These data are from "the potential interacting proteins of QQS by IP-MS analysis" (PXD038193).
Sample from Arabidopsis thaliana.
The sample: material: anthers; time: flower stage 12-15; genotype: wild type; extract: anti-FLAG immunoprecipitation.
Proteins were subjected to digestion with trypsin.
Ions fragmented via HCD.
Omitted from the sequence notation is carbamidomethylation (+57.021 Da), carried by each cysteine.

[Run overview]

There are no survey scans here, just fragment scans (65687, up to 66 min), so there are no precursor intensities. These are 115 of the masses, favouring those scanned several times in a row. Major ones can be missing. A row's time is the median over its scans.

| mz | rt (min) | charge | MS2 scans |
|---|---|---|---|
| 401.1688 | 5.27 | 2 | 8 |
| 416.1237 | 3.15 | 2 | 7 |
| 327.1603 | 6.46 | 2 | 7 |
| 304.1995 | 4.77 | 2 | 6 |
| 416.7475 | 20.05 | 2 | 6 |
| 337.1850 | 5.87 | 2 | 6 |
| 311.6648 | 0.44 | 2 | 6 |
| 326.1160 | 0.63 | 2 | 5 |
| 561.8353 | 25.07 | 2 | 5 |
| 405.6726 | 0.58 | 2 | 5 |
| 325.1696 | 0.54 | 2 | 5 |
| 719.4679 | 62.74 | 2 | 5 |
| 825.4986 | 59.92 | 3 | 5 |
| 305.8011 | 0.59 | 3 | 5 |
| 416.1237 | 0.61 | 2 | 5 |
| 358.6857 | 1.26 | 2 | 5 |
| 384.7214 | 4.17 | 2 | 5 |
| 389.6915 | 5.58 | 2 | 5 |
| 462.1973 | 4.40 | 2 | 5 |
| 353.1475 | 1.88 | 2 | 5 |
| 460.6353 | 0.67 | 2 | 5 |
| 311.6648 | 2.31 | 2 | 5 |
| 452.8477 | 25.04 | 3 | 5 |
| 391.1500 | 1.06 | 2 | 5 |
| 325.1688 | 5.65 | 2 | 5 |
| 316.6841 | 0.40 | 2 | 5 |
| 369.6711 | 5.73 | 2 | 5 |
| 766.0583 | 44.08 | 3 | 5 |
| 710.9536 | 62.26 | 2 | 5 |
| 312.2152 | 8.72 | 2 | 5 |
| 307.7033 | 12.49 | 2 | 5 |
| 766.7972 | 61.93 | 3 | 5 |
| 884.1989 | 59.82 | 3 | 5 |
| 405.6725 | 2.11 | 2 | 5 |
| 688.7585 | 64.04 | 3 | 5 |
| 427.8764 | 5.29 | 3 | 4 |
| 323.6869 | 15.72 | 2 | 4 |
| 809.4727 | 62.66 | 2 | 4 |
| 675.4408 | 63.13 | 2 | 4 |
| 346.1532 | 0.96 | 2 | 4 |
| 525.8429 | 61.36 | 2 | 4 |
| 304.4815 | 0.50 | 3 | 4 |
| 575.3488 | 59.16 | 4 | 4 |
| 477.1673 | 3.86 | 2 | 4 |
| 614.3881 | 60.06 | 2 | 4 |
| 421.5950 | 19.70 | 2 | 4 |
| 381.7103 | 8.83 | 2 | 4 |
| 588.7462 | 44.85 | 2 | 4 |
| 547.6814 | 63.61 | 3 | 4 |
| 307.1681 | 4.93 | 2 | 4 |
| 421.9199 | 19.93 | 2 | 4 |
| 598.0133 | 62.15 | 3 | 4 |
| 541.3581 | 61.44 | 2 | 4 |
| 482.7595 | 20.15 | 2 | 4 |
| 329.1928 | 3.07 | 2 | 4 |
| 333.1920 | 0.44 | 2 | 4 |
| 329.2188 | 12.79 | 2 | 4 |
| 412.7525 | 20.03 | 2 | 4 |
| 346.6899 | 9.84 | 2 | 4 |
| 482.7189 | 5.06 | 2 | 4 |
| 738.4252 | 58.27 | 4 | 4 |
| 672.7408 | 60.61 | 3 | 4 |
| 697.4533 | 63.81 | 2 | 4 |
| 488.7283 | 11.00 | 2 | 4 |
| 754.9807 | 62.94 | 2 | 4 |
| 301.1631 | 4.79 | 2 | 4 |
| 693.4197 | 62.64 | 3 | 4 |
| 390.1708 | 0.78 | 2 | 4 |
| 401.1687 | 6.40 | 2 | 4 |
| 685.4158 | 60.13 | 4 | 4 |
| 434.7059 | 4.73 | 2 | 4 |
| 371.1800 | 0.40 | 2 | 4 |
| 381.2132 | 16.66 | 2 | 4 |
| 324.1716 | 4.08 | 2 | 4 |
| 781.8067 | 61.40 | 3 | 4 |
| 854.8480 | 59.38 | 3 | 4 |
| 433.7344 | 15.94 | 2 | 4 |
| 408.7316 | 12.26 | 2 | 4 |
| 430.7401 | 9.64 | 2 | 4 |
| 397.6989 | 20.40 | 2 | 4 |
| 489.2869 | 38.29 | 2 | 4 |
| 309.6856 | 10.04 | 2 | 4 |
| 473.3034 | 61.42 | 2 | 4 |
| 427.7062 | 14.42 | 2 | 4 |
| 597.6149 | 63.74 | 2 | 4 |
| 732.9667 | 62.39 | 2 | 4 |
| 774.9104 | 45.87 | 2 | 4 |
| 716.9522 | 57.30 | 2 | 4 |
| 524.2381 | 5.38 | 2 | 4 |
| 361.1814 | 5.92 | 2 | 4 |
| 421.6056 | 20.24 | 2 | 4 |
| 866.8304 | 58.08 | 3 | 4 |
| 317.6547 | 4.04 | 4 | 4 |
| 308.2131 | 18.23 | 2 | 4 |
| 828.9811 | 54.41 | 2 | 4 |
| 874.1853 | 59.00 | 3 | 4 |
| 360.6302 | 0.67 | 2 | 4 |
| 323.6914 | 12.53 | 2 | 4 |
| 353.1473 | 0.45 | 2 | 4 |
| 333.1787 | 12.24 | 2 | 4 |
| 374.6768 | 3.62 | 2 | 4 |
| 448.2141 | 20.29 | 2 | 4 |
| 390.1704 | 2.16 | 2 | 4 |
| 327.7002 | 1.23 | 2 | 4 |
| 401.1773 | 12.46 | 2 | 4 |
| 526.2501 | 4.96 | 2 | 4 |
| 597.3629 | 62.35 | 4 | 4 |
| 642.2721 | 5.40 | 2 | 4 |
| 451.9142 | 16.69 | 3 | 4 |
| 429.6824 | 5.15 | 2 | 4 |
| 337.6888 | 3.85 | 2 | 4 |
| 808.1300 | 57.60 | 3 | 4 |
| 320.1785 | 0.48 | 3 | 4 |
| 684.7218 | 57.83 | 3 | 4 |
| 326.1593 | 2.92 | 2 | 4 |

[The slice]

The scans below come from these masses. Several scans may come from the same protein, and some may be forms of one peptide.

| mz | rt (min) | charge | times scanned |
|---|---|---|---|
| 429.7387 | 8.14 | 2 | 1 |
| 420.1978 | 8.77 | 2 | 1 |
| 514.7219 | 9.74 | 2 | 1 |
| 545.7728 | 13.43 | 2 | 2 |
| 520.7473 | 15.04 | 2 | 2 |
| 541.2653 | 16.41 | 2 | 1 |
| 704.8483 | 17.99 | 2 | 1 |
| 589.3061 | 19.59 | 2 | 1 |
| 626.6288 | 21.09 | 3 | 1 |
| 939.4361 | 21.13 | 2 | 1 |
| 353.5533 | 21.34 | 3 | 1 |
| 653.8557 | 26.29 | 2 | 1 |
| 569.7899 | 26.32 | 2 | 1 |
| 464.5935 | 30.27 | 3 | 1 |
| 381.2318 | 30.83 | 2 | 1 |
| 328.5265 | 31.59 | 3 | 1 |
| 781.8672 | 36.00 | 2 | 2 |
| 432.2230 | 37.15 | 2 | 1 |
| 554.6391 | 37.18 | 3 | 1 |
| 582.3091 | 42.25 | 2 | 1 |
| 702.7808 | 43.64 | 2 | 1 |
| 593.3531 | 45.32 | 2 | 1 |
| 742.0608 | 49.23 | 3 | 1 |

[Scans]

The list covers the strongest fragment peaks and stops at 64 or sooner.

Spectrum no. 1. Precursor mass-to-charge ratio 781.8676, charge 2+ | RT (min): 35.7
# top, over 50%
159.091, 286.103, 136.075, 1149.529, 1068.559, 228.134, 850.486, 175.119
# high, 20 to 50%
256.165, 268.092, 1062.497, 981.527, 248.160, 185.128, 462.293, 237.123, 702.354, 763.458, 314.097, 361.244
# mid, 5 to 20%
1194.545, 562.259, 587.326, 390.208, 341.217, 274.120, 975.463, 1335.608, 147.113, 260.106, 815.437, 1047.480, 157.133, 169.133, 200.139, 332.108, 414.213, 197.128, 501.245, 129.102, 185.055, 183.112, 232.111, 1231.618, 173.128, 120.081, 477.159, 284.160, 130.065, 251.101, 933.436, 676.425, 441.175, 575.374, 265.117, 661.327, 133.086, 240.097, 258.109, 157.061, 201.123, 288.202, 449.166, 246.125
Interpreted peaks: y1 = 175.12, y2 = 288.20, y5 = 587.33, y6 = 702.35, y7 = 815.44, y8 = 975.46, y9 = 1062.50, y10 = 1149.53, y11 = 1335.61, b3 = 228.13, b4 = 414.21, b5 = 501.25, a3 = 200.14, Imm-W = 159.09
Sequences that fit:
  GAVWSSCLDNNALR: 90%
From: Serine-threonine kinase receptor-associated protein (At1g52730, Q9SSS7)

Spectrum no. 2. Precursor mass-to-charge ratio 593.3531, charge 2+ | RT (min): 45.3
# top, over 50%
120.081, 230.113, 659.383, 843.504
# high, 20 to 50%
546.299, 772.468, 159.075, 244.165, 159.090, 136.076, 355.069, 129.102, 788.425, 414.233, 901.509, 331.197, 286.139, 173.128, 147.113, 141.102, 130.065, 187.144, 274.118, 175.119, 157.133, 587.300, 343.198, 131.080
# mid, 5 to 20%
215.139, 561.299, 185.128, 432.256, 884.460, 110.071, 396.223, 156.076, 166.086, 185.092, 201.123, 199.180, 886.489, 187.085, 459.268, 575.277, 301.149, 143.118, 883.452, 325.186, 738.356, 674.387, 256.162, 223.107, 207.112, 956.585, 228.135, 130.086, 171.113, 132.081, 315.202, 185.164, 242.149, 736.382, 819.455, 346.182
Interpreted peaks: y1 = 175.12, y3 = 346.18, y4 = 459.27, y5 = 546.30, y6 = 659.38, y7 = 772.47, y8 = 843.50, y9 = 956.59, b2 = 159.08, b3 = 230.11, b4 = 343.20, b5 = 414.23, b4-H2O = 325.19, b5-H2O = 396.22, a2 = 131.08, a4 = 315.20
Sequences that fit:
  SAALAILSLNGR: 99%
From: Oligouridylate-binding protein 1C (UBP1C, Q9LJH8)

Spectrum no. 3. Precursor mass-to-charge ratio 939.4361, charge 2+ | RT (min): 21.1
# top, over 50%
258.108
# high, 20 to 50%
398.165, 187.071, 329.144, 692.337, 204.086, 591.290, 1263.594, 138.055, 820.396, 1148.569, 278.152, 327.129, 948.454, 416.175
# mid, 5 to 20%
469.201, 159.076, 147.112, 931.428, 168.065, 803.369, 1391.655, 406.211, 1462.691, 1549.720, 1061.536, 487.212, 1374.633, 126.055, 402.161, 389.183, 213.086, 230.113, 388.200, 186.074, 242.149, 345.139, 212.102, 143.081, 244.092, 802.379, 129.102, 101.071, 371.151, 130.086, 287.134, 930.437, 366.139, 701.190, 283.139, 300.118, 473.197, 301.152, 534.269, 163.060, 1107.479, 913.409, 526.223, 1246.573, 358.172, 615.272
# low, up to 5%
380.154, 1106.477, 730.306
Interpreted peaks: y1 = 147.11, y2 = 278.15, y3 = 406.21, y4 = 534.27, y5 = 591.29, y6 = 692.34, y7 = 820.40, y8 = 948.45, y9 = 1061.54, y10 = 1148.57, y11 = 1263.59, y12 = 1391.66, y13 = 1462.69, y14 = 1549.72, b2 = 187.07, b3 = 258.11, b4 = 329.14, b5 = 416.18, b6 = 487.21, b7 = 615.27, y1-H2O = 129.10, y1-NH3 = 130.09, y3-H2O = 388.20, y3-NH3 = 389.18, y7-H2O = 802.38, y7-NH3 = 803.37, y8-NH3 = 931.43, y11-NH3 = 1246.57, y12-NH3 = 1374.63, b5-H2O = 398.17, b6-H2O = 469.20, a2 = 159.08, a3 = 230.11, a4 = 301.15, int AA = 143.08, int LQ = 242.15, int QD = 244.09, int SAQ = 287.13, int QQT = 358.17, int SAQD = 402.16, Imm-Q = 101.07
Sequences that fit:
  DAAASAQDSLQQTGQQMK: 99%
From: hypothetical protein (AT9943_LOCUS9901, A0A7G2EF84)

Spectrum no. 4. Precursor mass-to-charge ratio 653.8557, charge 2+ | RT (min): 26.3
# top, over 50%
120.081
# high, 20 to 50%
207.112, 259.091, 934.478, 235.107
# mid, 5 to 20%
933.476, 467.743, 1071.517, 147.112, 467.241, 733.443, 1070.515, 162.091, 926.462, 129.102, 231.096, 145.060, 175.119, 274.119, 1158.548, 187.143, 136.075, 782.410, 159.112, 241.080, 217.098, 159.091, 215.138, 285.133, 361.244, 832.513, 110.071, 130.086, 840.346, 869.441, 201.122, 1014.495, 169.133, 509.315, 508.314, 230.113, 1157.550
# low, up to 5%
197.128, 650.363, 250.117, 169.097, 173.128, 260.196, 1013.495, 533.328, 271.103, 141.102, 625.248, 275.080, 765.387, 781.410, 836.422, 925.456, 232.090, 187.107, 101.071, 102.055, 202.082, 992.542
Interpreted peaks: y1 = 147.11, y5 = 533.33, y7 = 733.44, y8 = 832.51, y9 = 992.54, b2 = 201.12, y1-H2O = 129.10, y1-NH3 = 130.09, a2 = 173.13
Sequences that fit:
  ISNCVTVTLTAK: 90%
From: Putative retroelement pol polyprotein (At2g06950, Q9SLL4)

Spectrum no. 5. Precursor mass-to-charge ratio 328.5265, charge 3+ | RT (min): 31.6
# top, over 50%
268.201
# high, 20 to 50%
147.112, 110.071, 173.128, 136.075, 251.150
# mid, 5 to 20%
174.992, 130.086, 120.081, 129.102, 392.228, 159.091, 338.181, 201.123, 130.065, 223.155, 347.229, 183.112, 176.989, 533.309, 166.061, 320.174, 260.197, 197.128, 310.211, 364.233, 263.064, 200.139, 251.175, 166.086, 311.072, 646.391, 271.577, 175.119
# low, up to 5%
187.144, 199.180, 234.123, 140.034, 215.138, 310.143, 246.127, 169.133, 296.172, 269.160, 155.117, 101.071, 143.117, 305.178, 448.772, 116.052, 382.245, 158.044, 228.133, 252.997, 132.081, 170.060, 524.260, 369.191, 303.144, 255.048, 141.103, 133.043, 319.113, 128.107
Interpreted peaks: y1 = 147.11, y2 = 260.20, y3 = 347.23, y4 = 533.31, y5 = 646.39, y6++ = 392.23, y7++ = 448.77, b2 = 201.12, b3 = 338.18, y1-H2O = 129.10, y1-NH3 = 130.09, b2-H2O = 183.11, b3-H2O = 320.17, a2 = 173.13, int IHI = 364.23, int HIWS = 524.26, Imm-H = 110.07, Imm-W = 159.09
Sequences that fit:
  SIHIWSIK: 99%
From: WD40 repeat-containing protein HOS15 (HOS15, Q9FN19)

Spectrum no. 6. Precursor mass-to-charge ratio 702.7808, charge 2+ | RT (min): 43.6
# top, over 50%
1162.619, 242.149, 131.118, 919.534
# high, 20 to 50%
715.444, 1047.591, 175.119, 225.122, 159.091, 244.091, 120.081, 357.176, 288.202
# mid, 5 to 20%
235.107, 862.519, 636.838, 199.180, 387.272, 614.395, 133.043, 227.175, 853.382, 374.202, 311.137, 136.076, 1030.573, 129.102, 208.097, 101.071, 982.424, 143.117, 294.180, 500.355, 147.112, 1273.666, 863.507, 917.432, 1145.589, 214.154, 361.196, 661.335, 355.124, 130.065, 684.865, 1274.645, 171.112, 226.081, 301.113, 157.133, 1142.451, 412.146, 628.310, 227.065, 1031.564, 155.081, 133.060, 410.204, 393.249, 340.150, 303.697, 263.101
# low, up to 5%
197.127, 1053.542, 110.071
Interpreted peaks: y1 = 175.12, y2 = 361.20, y6 = 853.38, y7 = 982.42, y8 = 1142.45, b2 = 263.10, a2 = 235.11, Imm-F = 120.08, Imm-C(cam) = 133.04, Imm-W = 159.09
Sequences that fit:
  DFCESFEEWR: 90%
From: Probable histone-arginine methyltransferase 1.3 (PRMT13, Q84W92)
Probably mixed in: LQDQGFTNLVLR (2+, m/z 702.39): b2 = 242.15, y2 = 288.20, b3 = 357.18, y3 = 387.27, y4 = 500.36, y5 = 614.40, y6 = 715.44, y8 = 919.53, y9 = 1047.59, y10 = 1162.62

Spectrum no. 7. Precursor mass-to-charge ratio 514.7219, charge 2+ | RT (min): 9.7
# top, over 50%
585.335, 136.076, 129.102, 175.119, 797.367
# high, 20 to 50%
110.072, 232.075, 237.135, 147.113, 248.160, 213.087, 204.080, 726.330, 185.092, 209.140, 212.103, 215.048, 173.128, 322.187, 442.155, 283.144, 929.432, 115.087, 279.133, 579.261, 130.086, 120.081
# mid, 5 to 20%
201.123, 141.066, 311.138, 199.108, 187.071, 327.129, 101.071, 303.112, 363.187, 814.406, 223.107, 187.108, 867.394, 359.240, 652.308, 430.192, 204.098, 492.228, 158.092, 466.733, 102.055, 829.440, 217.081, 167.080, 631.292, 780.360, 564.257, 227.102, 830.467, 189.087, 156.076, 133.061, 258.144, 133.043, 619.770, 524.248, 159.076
Interpreted peaks: y1 = 147.11, y2 = 248.16, y3 = 363.19, y4 = 492.23, y5 = 579.26, y6 = 726.33, y7 = 797.37, b2 = 232.08, b3 = 303.11, y1-H2O = 129.10, y1-NH3 = 130.09, a2 = 204.08, Imm-E = 102.06, Imm-F = 120.08, Imm-C(cam) = 133.04
Sequences that fit:
  ACAFSEDTK: 99%
From: Serine-threonine kinase receptor-associated protein (At1g52730, Q9SSS7)

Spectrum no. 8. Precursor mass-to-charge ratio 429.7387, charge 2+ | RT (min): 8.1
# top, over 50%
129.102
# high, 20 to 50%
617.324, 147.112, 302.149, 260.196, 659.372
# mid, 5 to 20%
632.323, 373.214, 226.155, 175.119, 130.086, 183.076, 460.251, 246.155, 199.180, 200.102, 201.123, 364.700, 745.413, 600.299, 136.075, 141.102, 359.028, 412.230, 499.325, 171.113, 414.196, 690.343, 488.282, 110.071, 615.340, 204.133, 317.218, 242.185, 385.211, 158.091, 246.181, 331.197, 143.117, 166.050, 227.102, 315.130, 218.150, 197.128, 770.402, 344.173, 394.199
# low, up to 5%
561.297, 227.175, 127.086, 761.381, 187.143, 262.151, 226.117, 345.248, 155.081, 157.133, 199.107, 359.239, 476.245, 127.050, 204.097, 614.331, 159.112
Interpreted peaks: y1 = 147.11, y2 = 246.18, y3 = 345.25, y7 = 659.37, b2 = 200.10, y1-H2O = 129.10, y1-NH3 = 130.09, y8-NH3 = 770.40, y8-H2O++ = 385.21, b2-NH3 = 183.08
Sequences that fit:
  AQGAADVVK: 98%
From: hypothetical protein (AT9943_LOCUS9901, A0A7G2EF84)

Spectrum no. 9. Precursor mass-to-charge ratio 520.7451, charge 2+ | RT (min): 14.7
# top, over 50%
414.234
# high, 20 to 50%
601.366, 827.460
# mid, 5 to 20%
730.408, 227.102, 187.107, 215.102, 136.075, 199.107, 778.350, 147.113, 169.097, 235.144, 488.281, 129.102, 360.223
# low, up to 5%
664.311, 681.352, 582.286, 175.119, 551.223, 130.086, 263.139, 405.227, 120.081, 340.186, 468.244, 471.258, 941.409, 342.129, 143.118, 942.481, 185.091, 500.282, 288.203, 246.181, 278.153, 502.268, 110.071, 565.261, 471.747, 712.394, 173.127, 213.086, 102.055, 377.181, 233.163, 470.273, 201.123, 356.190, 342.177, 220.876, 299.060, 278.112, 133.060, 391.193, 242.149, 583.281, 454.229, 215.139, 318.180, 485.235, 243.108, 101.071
Interpreted peaks: y1 = 175.12, y3 = 391.19, y4 = 551.22, y5 = 664.31, y6 = 778.35, y7 = 941.41, b2 = 263.14, b3 = 377.18, a2 = 235.14, Imm-E = 102.06, Imm-Y = 136.08
Sequences that fit:
  VYNLCSER: 90%
From: Phosphatidylinositol 3,4,5-trisphosphate 3-phosphatase and protein-tyrosine-phosphatase PTEN2A (PTEN2A, Q9LT75) (or a close relative)

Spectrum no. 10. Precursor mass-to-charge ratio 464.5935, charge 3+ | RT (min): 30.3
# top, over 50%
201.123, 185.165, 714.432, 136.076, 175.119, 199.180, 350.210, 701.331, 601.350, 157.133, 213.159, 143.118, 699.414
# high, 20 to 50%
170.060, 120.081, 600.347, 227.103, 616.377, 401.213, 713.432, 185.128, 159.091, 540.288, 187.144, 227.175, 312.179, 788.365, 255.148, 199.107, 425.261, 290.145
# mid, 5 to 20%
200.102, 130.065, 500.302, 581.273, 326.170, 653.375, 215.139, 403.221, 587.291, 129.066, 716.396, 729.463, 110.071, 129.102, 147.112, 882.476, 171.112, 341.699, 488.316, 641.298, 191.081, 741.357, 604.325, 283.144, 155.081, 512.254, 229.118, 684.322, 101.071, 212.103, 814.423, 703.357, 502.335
Interpreted peaks: y1 = 175.12, y2 = 312.18, y3 = 425.26, y4 = 540.29, y5 = 653.38, y7 = 882.48, y10++ = 604.33, y10+++ = 403.22, b2 = 185.13, a2 = 157.13, Imm-Q = 101.07, Imm-H = 110.07
Sequences that fit:
  LAPEVTQLDLHR: 95%
From: Oligouridylate-binding protein 1C (UBP1C, Q9LJH8)

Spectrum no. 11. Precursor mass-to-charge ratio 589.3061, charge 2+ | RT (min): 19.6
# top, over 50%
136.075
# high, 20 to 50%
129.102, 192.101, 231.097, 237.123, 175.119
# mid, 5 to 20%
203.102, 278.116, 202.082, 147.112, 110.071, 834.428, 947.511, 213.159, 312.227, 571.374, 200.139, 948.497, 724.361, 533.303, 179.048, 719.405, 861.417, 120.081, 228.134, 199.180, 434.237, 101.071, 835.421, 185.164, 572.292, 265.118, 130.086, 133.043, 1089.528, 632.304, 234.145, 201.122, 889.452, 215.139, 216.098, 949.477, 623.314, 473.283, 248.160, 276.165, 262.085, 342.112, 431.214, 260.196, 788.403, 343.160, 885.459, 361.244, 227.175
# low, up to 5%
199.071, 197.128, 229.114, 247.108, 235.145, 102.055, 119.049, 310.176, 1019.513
Interpreted peaks: y1 = 175.12, y2 = 276.17, y4 = 434.24, y5 = 533.30, y7 = 719.41, y8 = 834.43, y9 = 947.51, b2 = 231.10, a2 = 203.10, Imm-E = 102.06
Sequences that fit:
  TEIDSVVGTTR: 99%
From: Cytochrome P450 (At1g28430, A0A5S9W7A3)

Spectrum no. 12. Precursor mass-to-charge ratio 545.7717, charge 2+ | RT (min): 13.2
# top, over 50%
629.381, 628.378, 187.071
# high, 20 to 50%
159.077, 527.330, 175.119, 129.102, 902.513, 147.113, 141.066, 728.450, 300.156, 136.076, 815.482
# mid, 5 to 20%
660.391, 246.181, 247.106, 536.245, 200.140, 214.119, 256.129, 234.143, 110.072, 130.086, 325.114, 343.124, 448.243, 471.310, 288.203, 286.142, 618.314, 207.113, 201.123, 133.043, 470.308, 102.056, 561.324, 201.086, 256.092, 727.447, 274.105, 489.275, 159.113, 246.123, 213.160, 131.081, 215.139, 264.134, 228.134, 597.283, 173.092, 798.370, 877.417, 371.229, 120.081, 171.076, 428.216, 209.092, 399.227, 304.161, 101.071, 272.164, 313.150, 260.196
Interpreted peaks: y1 = 175.12, y2 = 288.20, y5 = 489.28, y6 = 618.31, y8 = 877.42, b2 = 214.12, Imm-Q = 101.07, Imm-E = 102.06
Sequences that fit:
  VNMQEGSGLR: 90%
From: Cytochrome P450 (At1g28430, A0A5S9W7A3)

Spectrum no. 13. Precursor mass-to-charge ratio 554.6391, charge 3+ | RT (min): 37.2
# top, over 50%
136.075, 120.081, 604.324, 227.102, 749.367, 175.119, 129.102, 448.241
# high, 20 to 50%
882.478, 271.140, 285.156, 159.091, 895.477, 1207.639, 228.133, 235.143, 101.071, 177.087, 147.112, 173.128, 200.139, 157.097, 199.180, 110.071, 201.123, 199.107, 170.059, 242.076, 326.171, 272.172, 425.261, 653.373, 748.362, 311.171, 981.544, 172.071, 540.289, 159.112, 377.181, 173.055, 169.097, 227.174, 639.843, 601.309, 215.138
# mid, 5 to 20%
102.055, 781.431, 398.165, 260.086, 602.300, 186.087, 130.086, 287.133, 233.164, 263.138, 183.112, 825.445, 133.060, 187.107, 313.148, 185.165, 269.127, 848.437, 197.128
Against scan 10, this peptide measures about 270.14 Da heavier. Recurring here: that scan's y1, y3, y4, y5, y7 and y10++.
Interpreted peaks: y1 = 175.12, y3 = 425.26, y4 = 540.29, y5 = 653.37, y6 = 781.43, y7 = 882.48, y8 = 981.54, y10 = 1207.64, y10++ = 604.32, y11++ = 639.84, b2 = 157.10, b3 = 271.14, a2 = 129.10, int GNL = 285.16, int PEV = 326.17, Imm-Q = 101.07, Imm-E = 102.06, Imm-H = 110.07
Sequences that fit:
  VGNLAPEVTQLDLHR: 99%
From: Oligouridylate-binding protein 1C (UBP1C, Q9LJH8)

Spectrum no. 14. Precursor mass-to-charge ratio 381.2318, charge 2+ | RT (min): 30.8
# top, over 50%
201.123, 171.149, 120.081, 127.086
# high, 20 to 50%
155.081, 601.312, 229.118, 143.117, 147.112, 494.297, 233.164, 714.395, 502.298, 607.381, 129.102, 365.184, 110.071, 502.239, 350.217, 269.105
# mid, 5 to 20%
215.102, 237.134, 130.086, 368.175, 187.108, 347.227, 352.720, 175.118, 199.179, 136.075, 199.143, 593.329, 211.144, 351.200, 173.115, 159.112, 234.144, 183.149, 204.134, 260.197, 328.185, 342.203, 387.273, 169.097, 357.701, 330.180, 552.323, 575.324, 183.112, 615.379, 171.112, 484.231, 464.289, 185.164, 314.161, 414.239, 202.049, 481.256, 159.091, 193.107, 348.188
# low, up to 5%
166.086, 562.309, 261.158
Interpreted peaks: y1 = 147.11, y2 = 260.20, y3 = 347.23, y4 = 494.30, y5 = 607.38, y6++ = 352.72, b2 = 155.08, y1-H2O = 129.10, y1-NH3 = 130.09, a2 = 127.09, int IFS-H2O = 330.18, int IFS = 348.19, Imm-F = 120.08
Sequences that fit:
  GPIFSLK: 99%
From: WD40 repeat-containing protein HOS15 (HOS15, Q9FN19) (or a close relative)
Probably mixed in: VVDLIVHMSK (3+, m/z 380.89): b2 = 199.14, y2 = 234.14, y3 = 365.18, y4 = 502.24, y5 = 601.31, y6 = 714.40

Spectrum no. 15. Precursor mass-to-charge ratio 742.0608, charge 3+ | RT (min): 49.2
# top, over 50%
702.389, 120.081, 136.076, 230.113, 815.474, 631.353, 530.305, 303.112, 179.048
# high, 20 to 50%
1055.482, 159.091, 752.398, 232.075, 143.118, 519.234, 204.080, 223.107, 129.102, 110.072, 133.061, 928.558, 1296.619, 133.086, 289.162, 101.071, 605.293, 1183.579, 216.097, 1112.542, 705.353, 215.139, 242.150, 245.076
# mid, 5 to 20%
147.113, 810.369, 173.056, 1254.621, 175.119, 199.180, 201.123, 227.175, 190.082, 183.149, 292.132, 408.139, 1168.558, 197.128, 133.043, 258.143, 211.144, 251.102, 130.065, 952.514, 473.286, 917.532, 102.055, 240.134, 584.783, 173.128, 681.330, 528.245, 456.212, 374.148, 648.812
Interpreted peaks: y1 = 175.12, y3 = 289.16, y5 = 473.29, y6 = 530.31, y7 = 631.35, y8 = 702.39, y9 = 815.47, y10 = 928.56, b6 = 681.33, b7 = 810.37, b8++ = 456.21, b10 = 1055.48, b10++ = 528.25, b11 = 1168.56, b11++ = 584.78, b12 = 1296.62, b12++ = 648.81, b13++ = 705.35, b10-H2O++ = 519.23, int ATG = 230.11, int SGL-H2O = 240.13, int GAL = 242.15, int SGL = 258.14, Imm-Q = 101.07, Imm-E = 102.06, Imm-H = 110.07
Sequences that fit:
  HSTLNQETSGLQILATGALGGR: 99%
From: Thiamine pyrophosphokinase 1 (TPK1, B9DGU7)

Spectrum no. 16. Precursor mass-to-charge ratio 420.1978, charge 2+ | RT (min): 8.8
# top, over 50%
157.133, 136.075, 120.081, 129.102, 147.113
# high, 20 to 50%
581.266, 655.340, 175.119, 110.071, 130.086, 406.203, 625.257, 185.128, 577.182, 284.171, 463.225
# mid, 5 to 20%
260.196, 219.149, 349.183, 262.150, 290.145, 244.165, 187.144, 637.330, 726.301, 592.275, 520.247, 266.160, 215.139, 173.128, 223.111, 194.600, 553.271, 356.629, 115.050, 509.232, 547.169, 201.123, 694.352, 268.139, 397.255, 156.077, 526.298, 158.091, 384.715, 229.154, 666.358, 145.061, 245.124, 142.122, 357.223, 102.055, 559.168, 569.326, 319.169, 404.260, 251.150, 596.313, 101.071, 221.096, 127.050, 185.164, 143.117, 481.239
Interpreted peaks: y1 = 175.12, y2 = 290.15, y5 = 625.26, y6 = 726.30, b2 = 215.14, y1-NH3 = 158.09, a2 = 187.14, a3 = 244.17, Imm-Y = 136.08
Sequences that fit:
  LTGYDDR: 95%
From: Putative retroelement pol polyprotein (At2g06950, Q9SLL4)

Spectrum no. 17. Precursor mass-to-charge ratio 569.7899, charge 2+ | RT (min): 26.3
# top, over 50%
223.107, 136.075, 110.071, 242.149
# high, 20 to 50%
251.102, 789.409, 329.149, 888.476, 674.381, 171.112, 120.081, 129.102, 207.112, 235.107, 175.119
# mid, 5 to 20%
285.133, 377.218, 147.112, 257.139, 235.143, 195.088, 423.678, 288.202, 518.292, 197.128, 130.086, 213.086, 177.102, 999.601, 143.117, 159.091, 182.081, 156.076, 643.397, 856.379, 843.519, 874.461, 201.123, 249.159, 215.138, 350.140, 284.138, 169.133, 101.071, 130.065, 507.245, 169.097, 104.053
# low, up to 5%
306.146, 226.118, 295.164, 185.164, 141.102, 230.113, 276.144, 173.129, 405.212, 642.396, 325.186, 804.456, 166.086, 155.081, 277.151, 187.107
Interpreted peaks: y1 = 175.12, y2 = 288.20, y4 = 518.29, y6 = 674.38, y7 = 789.41, y8 = 888.48, b2 = 251.10, a2 = 223.11, Imm-Y = 136.08
Sequences that fit:
  SYVDGVTELR: 99%
From: Probable histone-arginine methyltransferase 1.3 (PRMT13, Q84W92)

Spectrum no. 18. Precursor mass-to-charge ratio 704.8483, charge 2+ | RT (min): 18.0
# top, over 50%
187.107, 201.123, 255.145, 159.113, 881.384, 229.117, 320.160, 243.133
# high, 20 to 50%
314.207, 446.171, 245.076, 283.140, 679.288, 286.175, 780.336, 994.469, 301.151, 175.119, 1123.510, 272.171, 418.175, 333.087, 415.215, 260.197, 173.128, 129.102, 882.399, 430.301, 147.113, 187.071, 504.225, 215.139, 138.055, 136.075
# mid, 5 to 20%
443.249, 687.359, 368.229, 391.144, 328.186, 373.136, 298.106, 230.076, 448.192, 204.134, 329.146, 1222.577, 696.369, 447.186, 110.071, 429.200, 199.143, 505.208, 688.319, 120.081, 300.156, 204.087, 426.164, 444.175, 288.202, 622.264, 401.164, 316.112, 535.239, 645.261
Interpreted peaks: y1 = 147.11, y2 = 204.13, y5 = 535.24, y6 = 622.26, y7 = 679.29, y8 = 780.34, y9 = 881.38, y10 = 994.47, y11 = 1123.51, y12 = 1222.58, b2 = 187.11, b3 = 286.18, b4 = 415.22, y1-H2O = 129.10, y3-H2O = 301.15, a2 = 159.11, int VVE = 328.19, int VELT = 443.25
Sequences that fit:
  SVVELTTGSSEDGK: 90%
From: Oligouridylate-binding protein 1C (UBP1C, Q9LJH8)

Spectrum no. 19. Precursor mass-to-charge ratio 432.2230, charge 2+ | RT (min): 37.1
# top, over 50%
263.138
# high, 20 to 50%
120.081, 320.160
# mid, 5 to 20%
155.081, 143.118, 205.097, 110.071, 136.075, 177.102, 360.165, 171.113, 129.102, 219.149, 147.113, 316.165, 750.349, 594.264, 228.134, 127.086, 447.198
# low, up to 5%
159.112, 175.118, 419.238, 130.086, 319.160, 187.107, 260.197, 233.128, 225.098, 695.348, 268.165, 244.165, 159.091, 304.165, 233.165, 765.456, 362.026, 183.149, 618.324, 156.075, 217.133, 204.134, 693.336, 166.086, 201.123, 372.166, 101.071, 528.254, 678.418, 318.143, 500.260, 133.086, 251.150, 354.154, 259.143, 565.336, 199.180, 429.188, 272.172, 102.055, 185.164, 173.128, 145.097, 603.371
Interpreted peaks: y1 = 166.09, y3 = 360.17, y4 = 447.20, y5 = 594.26, y6 = 693.34, y7 = 750.35, b2 = 171.11, y2-H2O = 205.10, y4-H2O = 429.19, a2 = 143.12, int GVF = 304.17, int FSH-H2O = 354.15, int FSH = 372.17, Imm-H = 110.07, Imm-F = 120.08
Sequences that fit:
  LGVFSHGF: 95%
From: Gamma-aminobutyrate transaminase POP2, mitochondrial (POP2, Q94CE5)

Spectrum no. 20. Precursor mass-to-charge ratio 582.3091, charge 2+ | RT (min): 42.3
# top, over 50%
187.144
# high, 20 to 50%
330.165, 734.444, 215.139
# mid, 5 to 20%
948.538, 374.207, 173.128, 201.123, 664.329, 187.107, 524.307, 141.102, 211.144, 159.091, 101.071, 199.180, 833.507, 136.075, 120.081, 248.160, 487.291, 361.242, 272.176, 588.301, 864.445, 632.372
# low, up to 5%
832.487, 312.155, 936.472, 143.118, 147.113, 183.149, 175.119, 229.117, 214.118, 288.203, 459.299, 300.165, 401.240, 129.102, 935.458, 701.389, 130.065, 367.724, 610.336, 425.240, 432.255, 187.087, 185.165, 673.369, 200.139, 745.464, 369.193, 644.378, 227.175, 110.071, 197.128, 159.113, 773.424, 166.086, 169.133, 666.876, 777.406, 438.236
Interpreted peaks: y1 = 147.11, y4 = 438.24, y6 = 664.33, y7 = 777.41, y8 = 864.45, b2 = 300.17, y1-H2O = 129.10, b3-H2O = 369.19, a2 = 272.18, Imm-F = 120.08, Imm-W = 159.09
Sequences that fit:
  IWSIPEGSFK: 90%
From: WD40 repeat-containing protein HOS15 (HOS15, Q9FN19)
Probably mixed in: TLDVPIYITK (2+, m/z 581.84): b2 = 215.14, y2 = 248.16, b3 = 330.17, y3 = 361.24, y4 = 524.31, y6 = 734.44, y7 = 833.51, y8 = 948.54

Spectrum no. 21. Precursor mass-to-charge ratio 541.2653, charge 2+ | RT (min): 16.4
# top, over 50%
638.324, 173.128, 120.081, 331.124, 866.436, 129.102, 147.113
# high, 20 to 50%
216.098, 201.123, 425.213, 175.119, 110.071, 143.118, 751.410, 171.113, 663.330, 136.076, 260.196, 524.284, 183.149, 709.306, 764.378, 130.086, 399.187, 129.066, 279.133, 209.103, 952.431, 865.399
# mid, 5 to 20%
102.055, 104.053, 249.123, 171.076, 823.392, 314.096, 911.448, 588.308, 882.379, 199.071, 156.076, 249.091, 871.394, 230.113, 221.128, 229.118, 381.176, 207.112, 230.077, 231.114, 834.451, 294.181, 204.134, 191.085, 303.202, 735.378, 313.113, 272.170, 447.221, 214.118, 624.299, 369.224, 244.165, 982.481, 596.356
Interpreted peaks: y1 = 175.12, y3 = 425.21, y4 = 524.28, y5 = 638.32, y6 = 751.41, y7 = 866.44, b2 = 216.10, b3 = 331.12, b2-NH3 = 199.07, b3-H2O = 313.11, b3-NH3 = 314.10, Imm-Y = 136.08
Sequences that fit:
  TNDINVSYR: 99%
From: Cytochrome P450 (At1g28430, A0A5S9W7A3)

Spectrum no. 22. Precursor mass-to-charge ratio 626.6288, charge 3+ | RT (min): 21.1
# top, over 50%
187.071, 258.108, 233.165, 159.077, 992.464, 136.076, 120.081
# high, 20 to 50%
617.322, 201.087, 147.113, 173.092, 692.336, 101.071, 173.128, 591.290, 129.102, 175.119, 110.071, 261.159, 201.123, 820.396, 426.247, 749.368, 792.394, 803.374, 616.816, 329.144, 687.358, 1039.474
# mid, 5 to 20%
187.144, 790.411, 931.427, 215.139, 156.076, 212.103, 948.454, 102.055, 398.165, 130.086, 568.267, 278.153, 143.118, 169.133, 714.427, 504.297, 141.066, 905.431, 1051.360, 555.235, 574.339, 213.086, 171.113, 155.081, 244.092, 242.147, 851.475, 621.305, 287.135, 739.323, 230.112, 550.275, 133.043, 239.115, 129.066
Same neutral mass as scan 3, in a different charge state and at about the same time. Shared peaks include scan 3's b3, b4, y1, y2, y5, y6, y7 and y8.
Interpreted peaks: y1 = 147.11, y2 = 278.15, y5 = 591.29, y6 = 692.34, y7 = 820.40, y8 = 948.45, b2 = 187.07, b3 = 258.11, b4 = 329.14, y1-H2O = 129.10, y1-NH3 = 130.09, y7-NH3 = 803.37, y8-NH3 = 931.43, b5-H2O = 398.17, a2 = 159.08, a3 = 230.11, int SAQ = 287.14, Imm-Q = 101.07
Sequences that fit:
  DAAASAQDSLQQTGQQMK: 99%
From: hypothetical protein (AT9943_LOCUS9901, A0A7G2EF84)

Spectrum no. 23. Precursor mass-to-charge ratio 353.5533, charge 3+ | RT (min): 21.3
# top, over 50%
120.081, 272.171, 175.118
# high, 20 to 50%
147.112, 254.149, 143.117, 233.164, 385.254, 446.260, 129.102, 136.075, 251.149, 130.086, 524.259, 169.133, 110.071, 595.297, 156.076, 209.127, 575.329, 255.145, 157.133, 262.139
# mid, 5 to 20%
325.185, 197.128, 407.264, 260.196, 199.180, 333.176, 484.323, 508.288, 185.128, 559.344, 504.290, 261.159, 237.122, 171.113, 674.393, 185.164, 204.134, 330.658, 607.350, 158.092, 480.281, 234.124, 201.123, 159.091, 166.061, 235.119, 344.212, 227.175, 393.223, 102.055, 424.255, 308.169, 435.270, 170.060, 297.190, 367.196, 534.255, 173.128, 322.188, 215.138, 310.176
Interpreted peaks: y1 = 175.12, y2 = 272.17, y3 = 385.25, y4 = 484.32, b2 = 251.15, b5 = 504.29, b6 = 575.33, b7 = 674.39, y1-NH3 = 158.09, y2-NH3 = 255.15, int PVG = 254.15, int PVGA = 325.19, int PVGAV = 424.26, Imm-H = 110.07
Sequences that fit:
  LHPVGAVLPR: 99%
From: Cytochrome P450 (At1g28430, A0A5S9W7A3)

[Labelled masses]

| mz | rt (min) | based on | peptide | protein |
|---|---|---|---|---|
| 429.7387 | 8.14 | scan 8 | AQGAADVVK | hypothetical protein (A0A7G2EF84) |
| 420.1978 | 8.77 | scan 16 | LTGYDDR | Putative retroelement pol polyprotein (Q9SLL4) |
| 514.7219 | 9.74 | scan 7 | ACAFSEDTK | Serine-threonine kinase receptor-associated protein (Q9SSS7) |
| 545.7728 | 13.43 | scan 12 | VNMQEGSGLR | Cytochrome P450 (A0A5S9W7A3) |
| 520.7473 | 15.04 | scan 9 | VYNLCSER | PTEN2A (or a close relative) |
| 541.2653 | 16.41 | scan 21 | TNDINVSYR | Cytochrome P450 (A0A5S9W7A3) |
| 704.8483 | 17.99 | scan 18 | SVVELTTGSSEDGK | UBP1C |
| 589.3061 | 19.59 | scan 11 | TEIDSVVGTTR | Cytochrome P450 (A0A5S9W7A3) |
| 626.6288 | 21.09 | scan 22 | DAAASAQDSLQQTGQQMK | hypothetical protein (A0A7G2EF84) |
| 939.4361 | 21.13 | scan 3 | DAAASAQDSLQQTGQQMK | hypothetical protein (A0A7G2EF84) |
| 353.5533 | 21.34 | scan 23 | LHPVGAVLPR | Cytochrome P450 (A0A5S9W7A3) |
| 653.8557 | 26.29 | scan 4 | ISNCVTVTLTAK | Putative retroelement pol polyprotein (Q9SLL4) |
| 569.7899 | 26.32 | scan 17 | SYVDGVTELR | PRMT13 |
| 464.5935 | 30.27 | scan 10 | LAPEVTQLDLHR | UBP1C |
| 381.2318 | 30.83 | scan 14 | GPIFSLK | HOS15 (or a close relative) |
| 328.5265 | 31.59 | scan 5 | SIHIWSIK | HOS15 |
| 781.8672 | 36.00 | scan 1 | GAVWSSCLDNNALR | Serine-threonine kinase receptor-associated protein (Q9SSS7) |
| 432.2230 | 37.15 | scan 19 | LGVFSHGF | POP2 |
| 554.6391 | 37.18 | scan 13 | VGNLAPEVTQLDLHR | UBP1C |
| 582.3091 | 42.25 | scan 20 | IWSIPEGSFK | HOS15 |
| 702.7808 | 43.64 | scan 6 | DFCESFEEWR | PRMT13 |
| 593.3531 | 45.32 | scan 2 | SAALAILSLNGR | UBP1C |
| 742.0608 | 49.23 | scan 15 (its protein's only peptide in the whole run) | HSTLNQETSGLQILATGALGGR | TPK1 (rests on one peptide) |

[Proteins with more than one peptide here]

- Scans 1 and 7: 2 peptides of Serine-threonine kinase receptor-associated protein (At1g52730, Q9SSS7). These scans cover residues 62-75 and 107-115 of its 343 residues.
- Scans 2, 10, 13 and 18: 4 peptides of Oligouridylate-binding protein 1C (UBP1C, Q9LJH8). These scans cover residues 108-119, 237-250 and 269-283 of its 427 residues.
- Scans 3, 8 and 22: 2 peptides of hypothetical protein (AT9943_LOCUS9901, A0A7G2EF84). These scans cover residues 50-67 and 70-78 of its 87 residues.
- Scans 4 and 16: 2 peptides of Putative retroelement pol polyprotein (At2g06950, Q9SLL4). These scans cover residues 11-22 and 204-210 of its 1402 residues.
- Scans 5, 14 and 20: 3 peptides of WD40 repeat-containing protein HOS15 (HOS15, Q9FN19). These scans cover residues 291-300, 366-372 and 564-571 of its 613 residues. 1 of the peptides could also come from a close relative.
- Scans 6 and 17: 2 peptides of Probable histone-arginine methyltransferase 1.3 (PRMT13, Q84W92). These scans cover residues 38-47 and 105-114 of its 535 residues.
- Scans 11, 12, 21 and 23: 4 peptides of Cytochrome P450 (At1g28430, A0A5S9W7A3). These scans cover residues 100-108, 337-347, 370-379 and 482-491 of its 521 residues.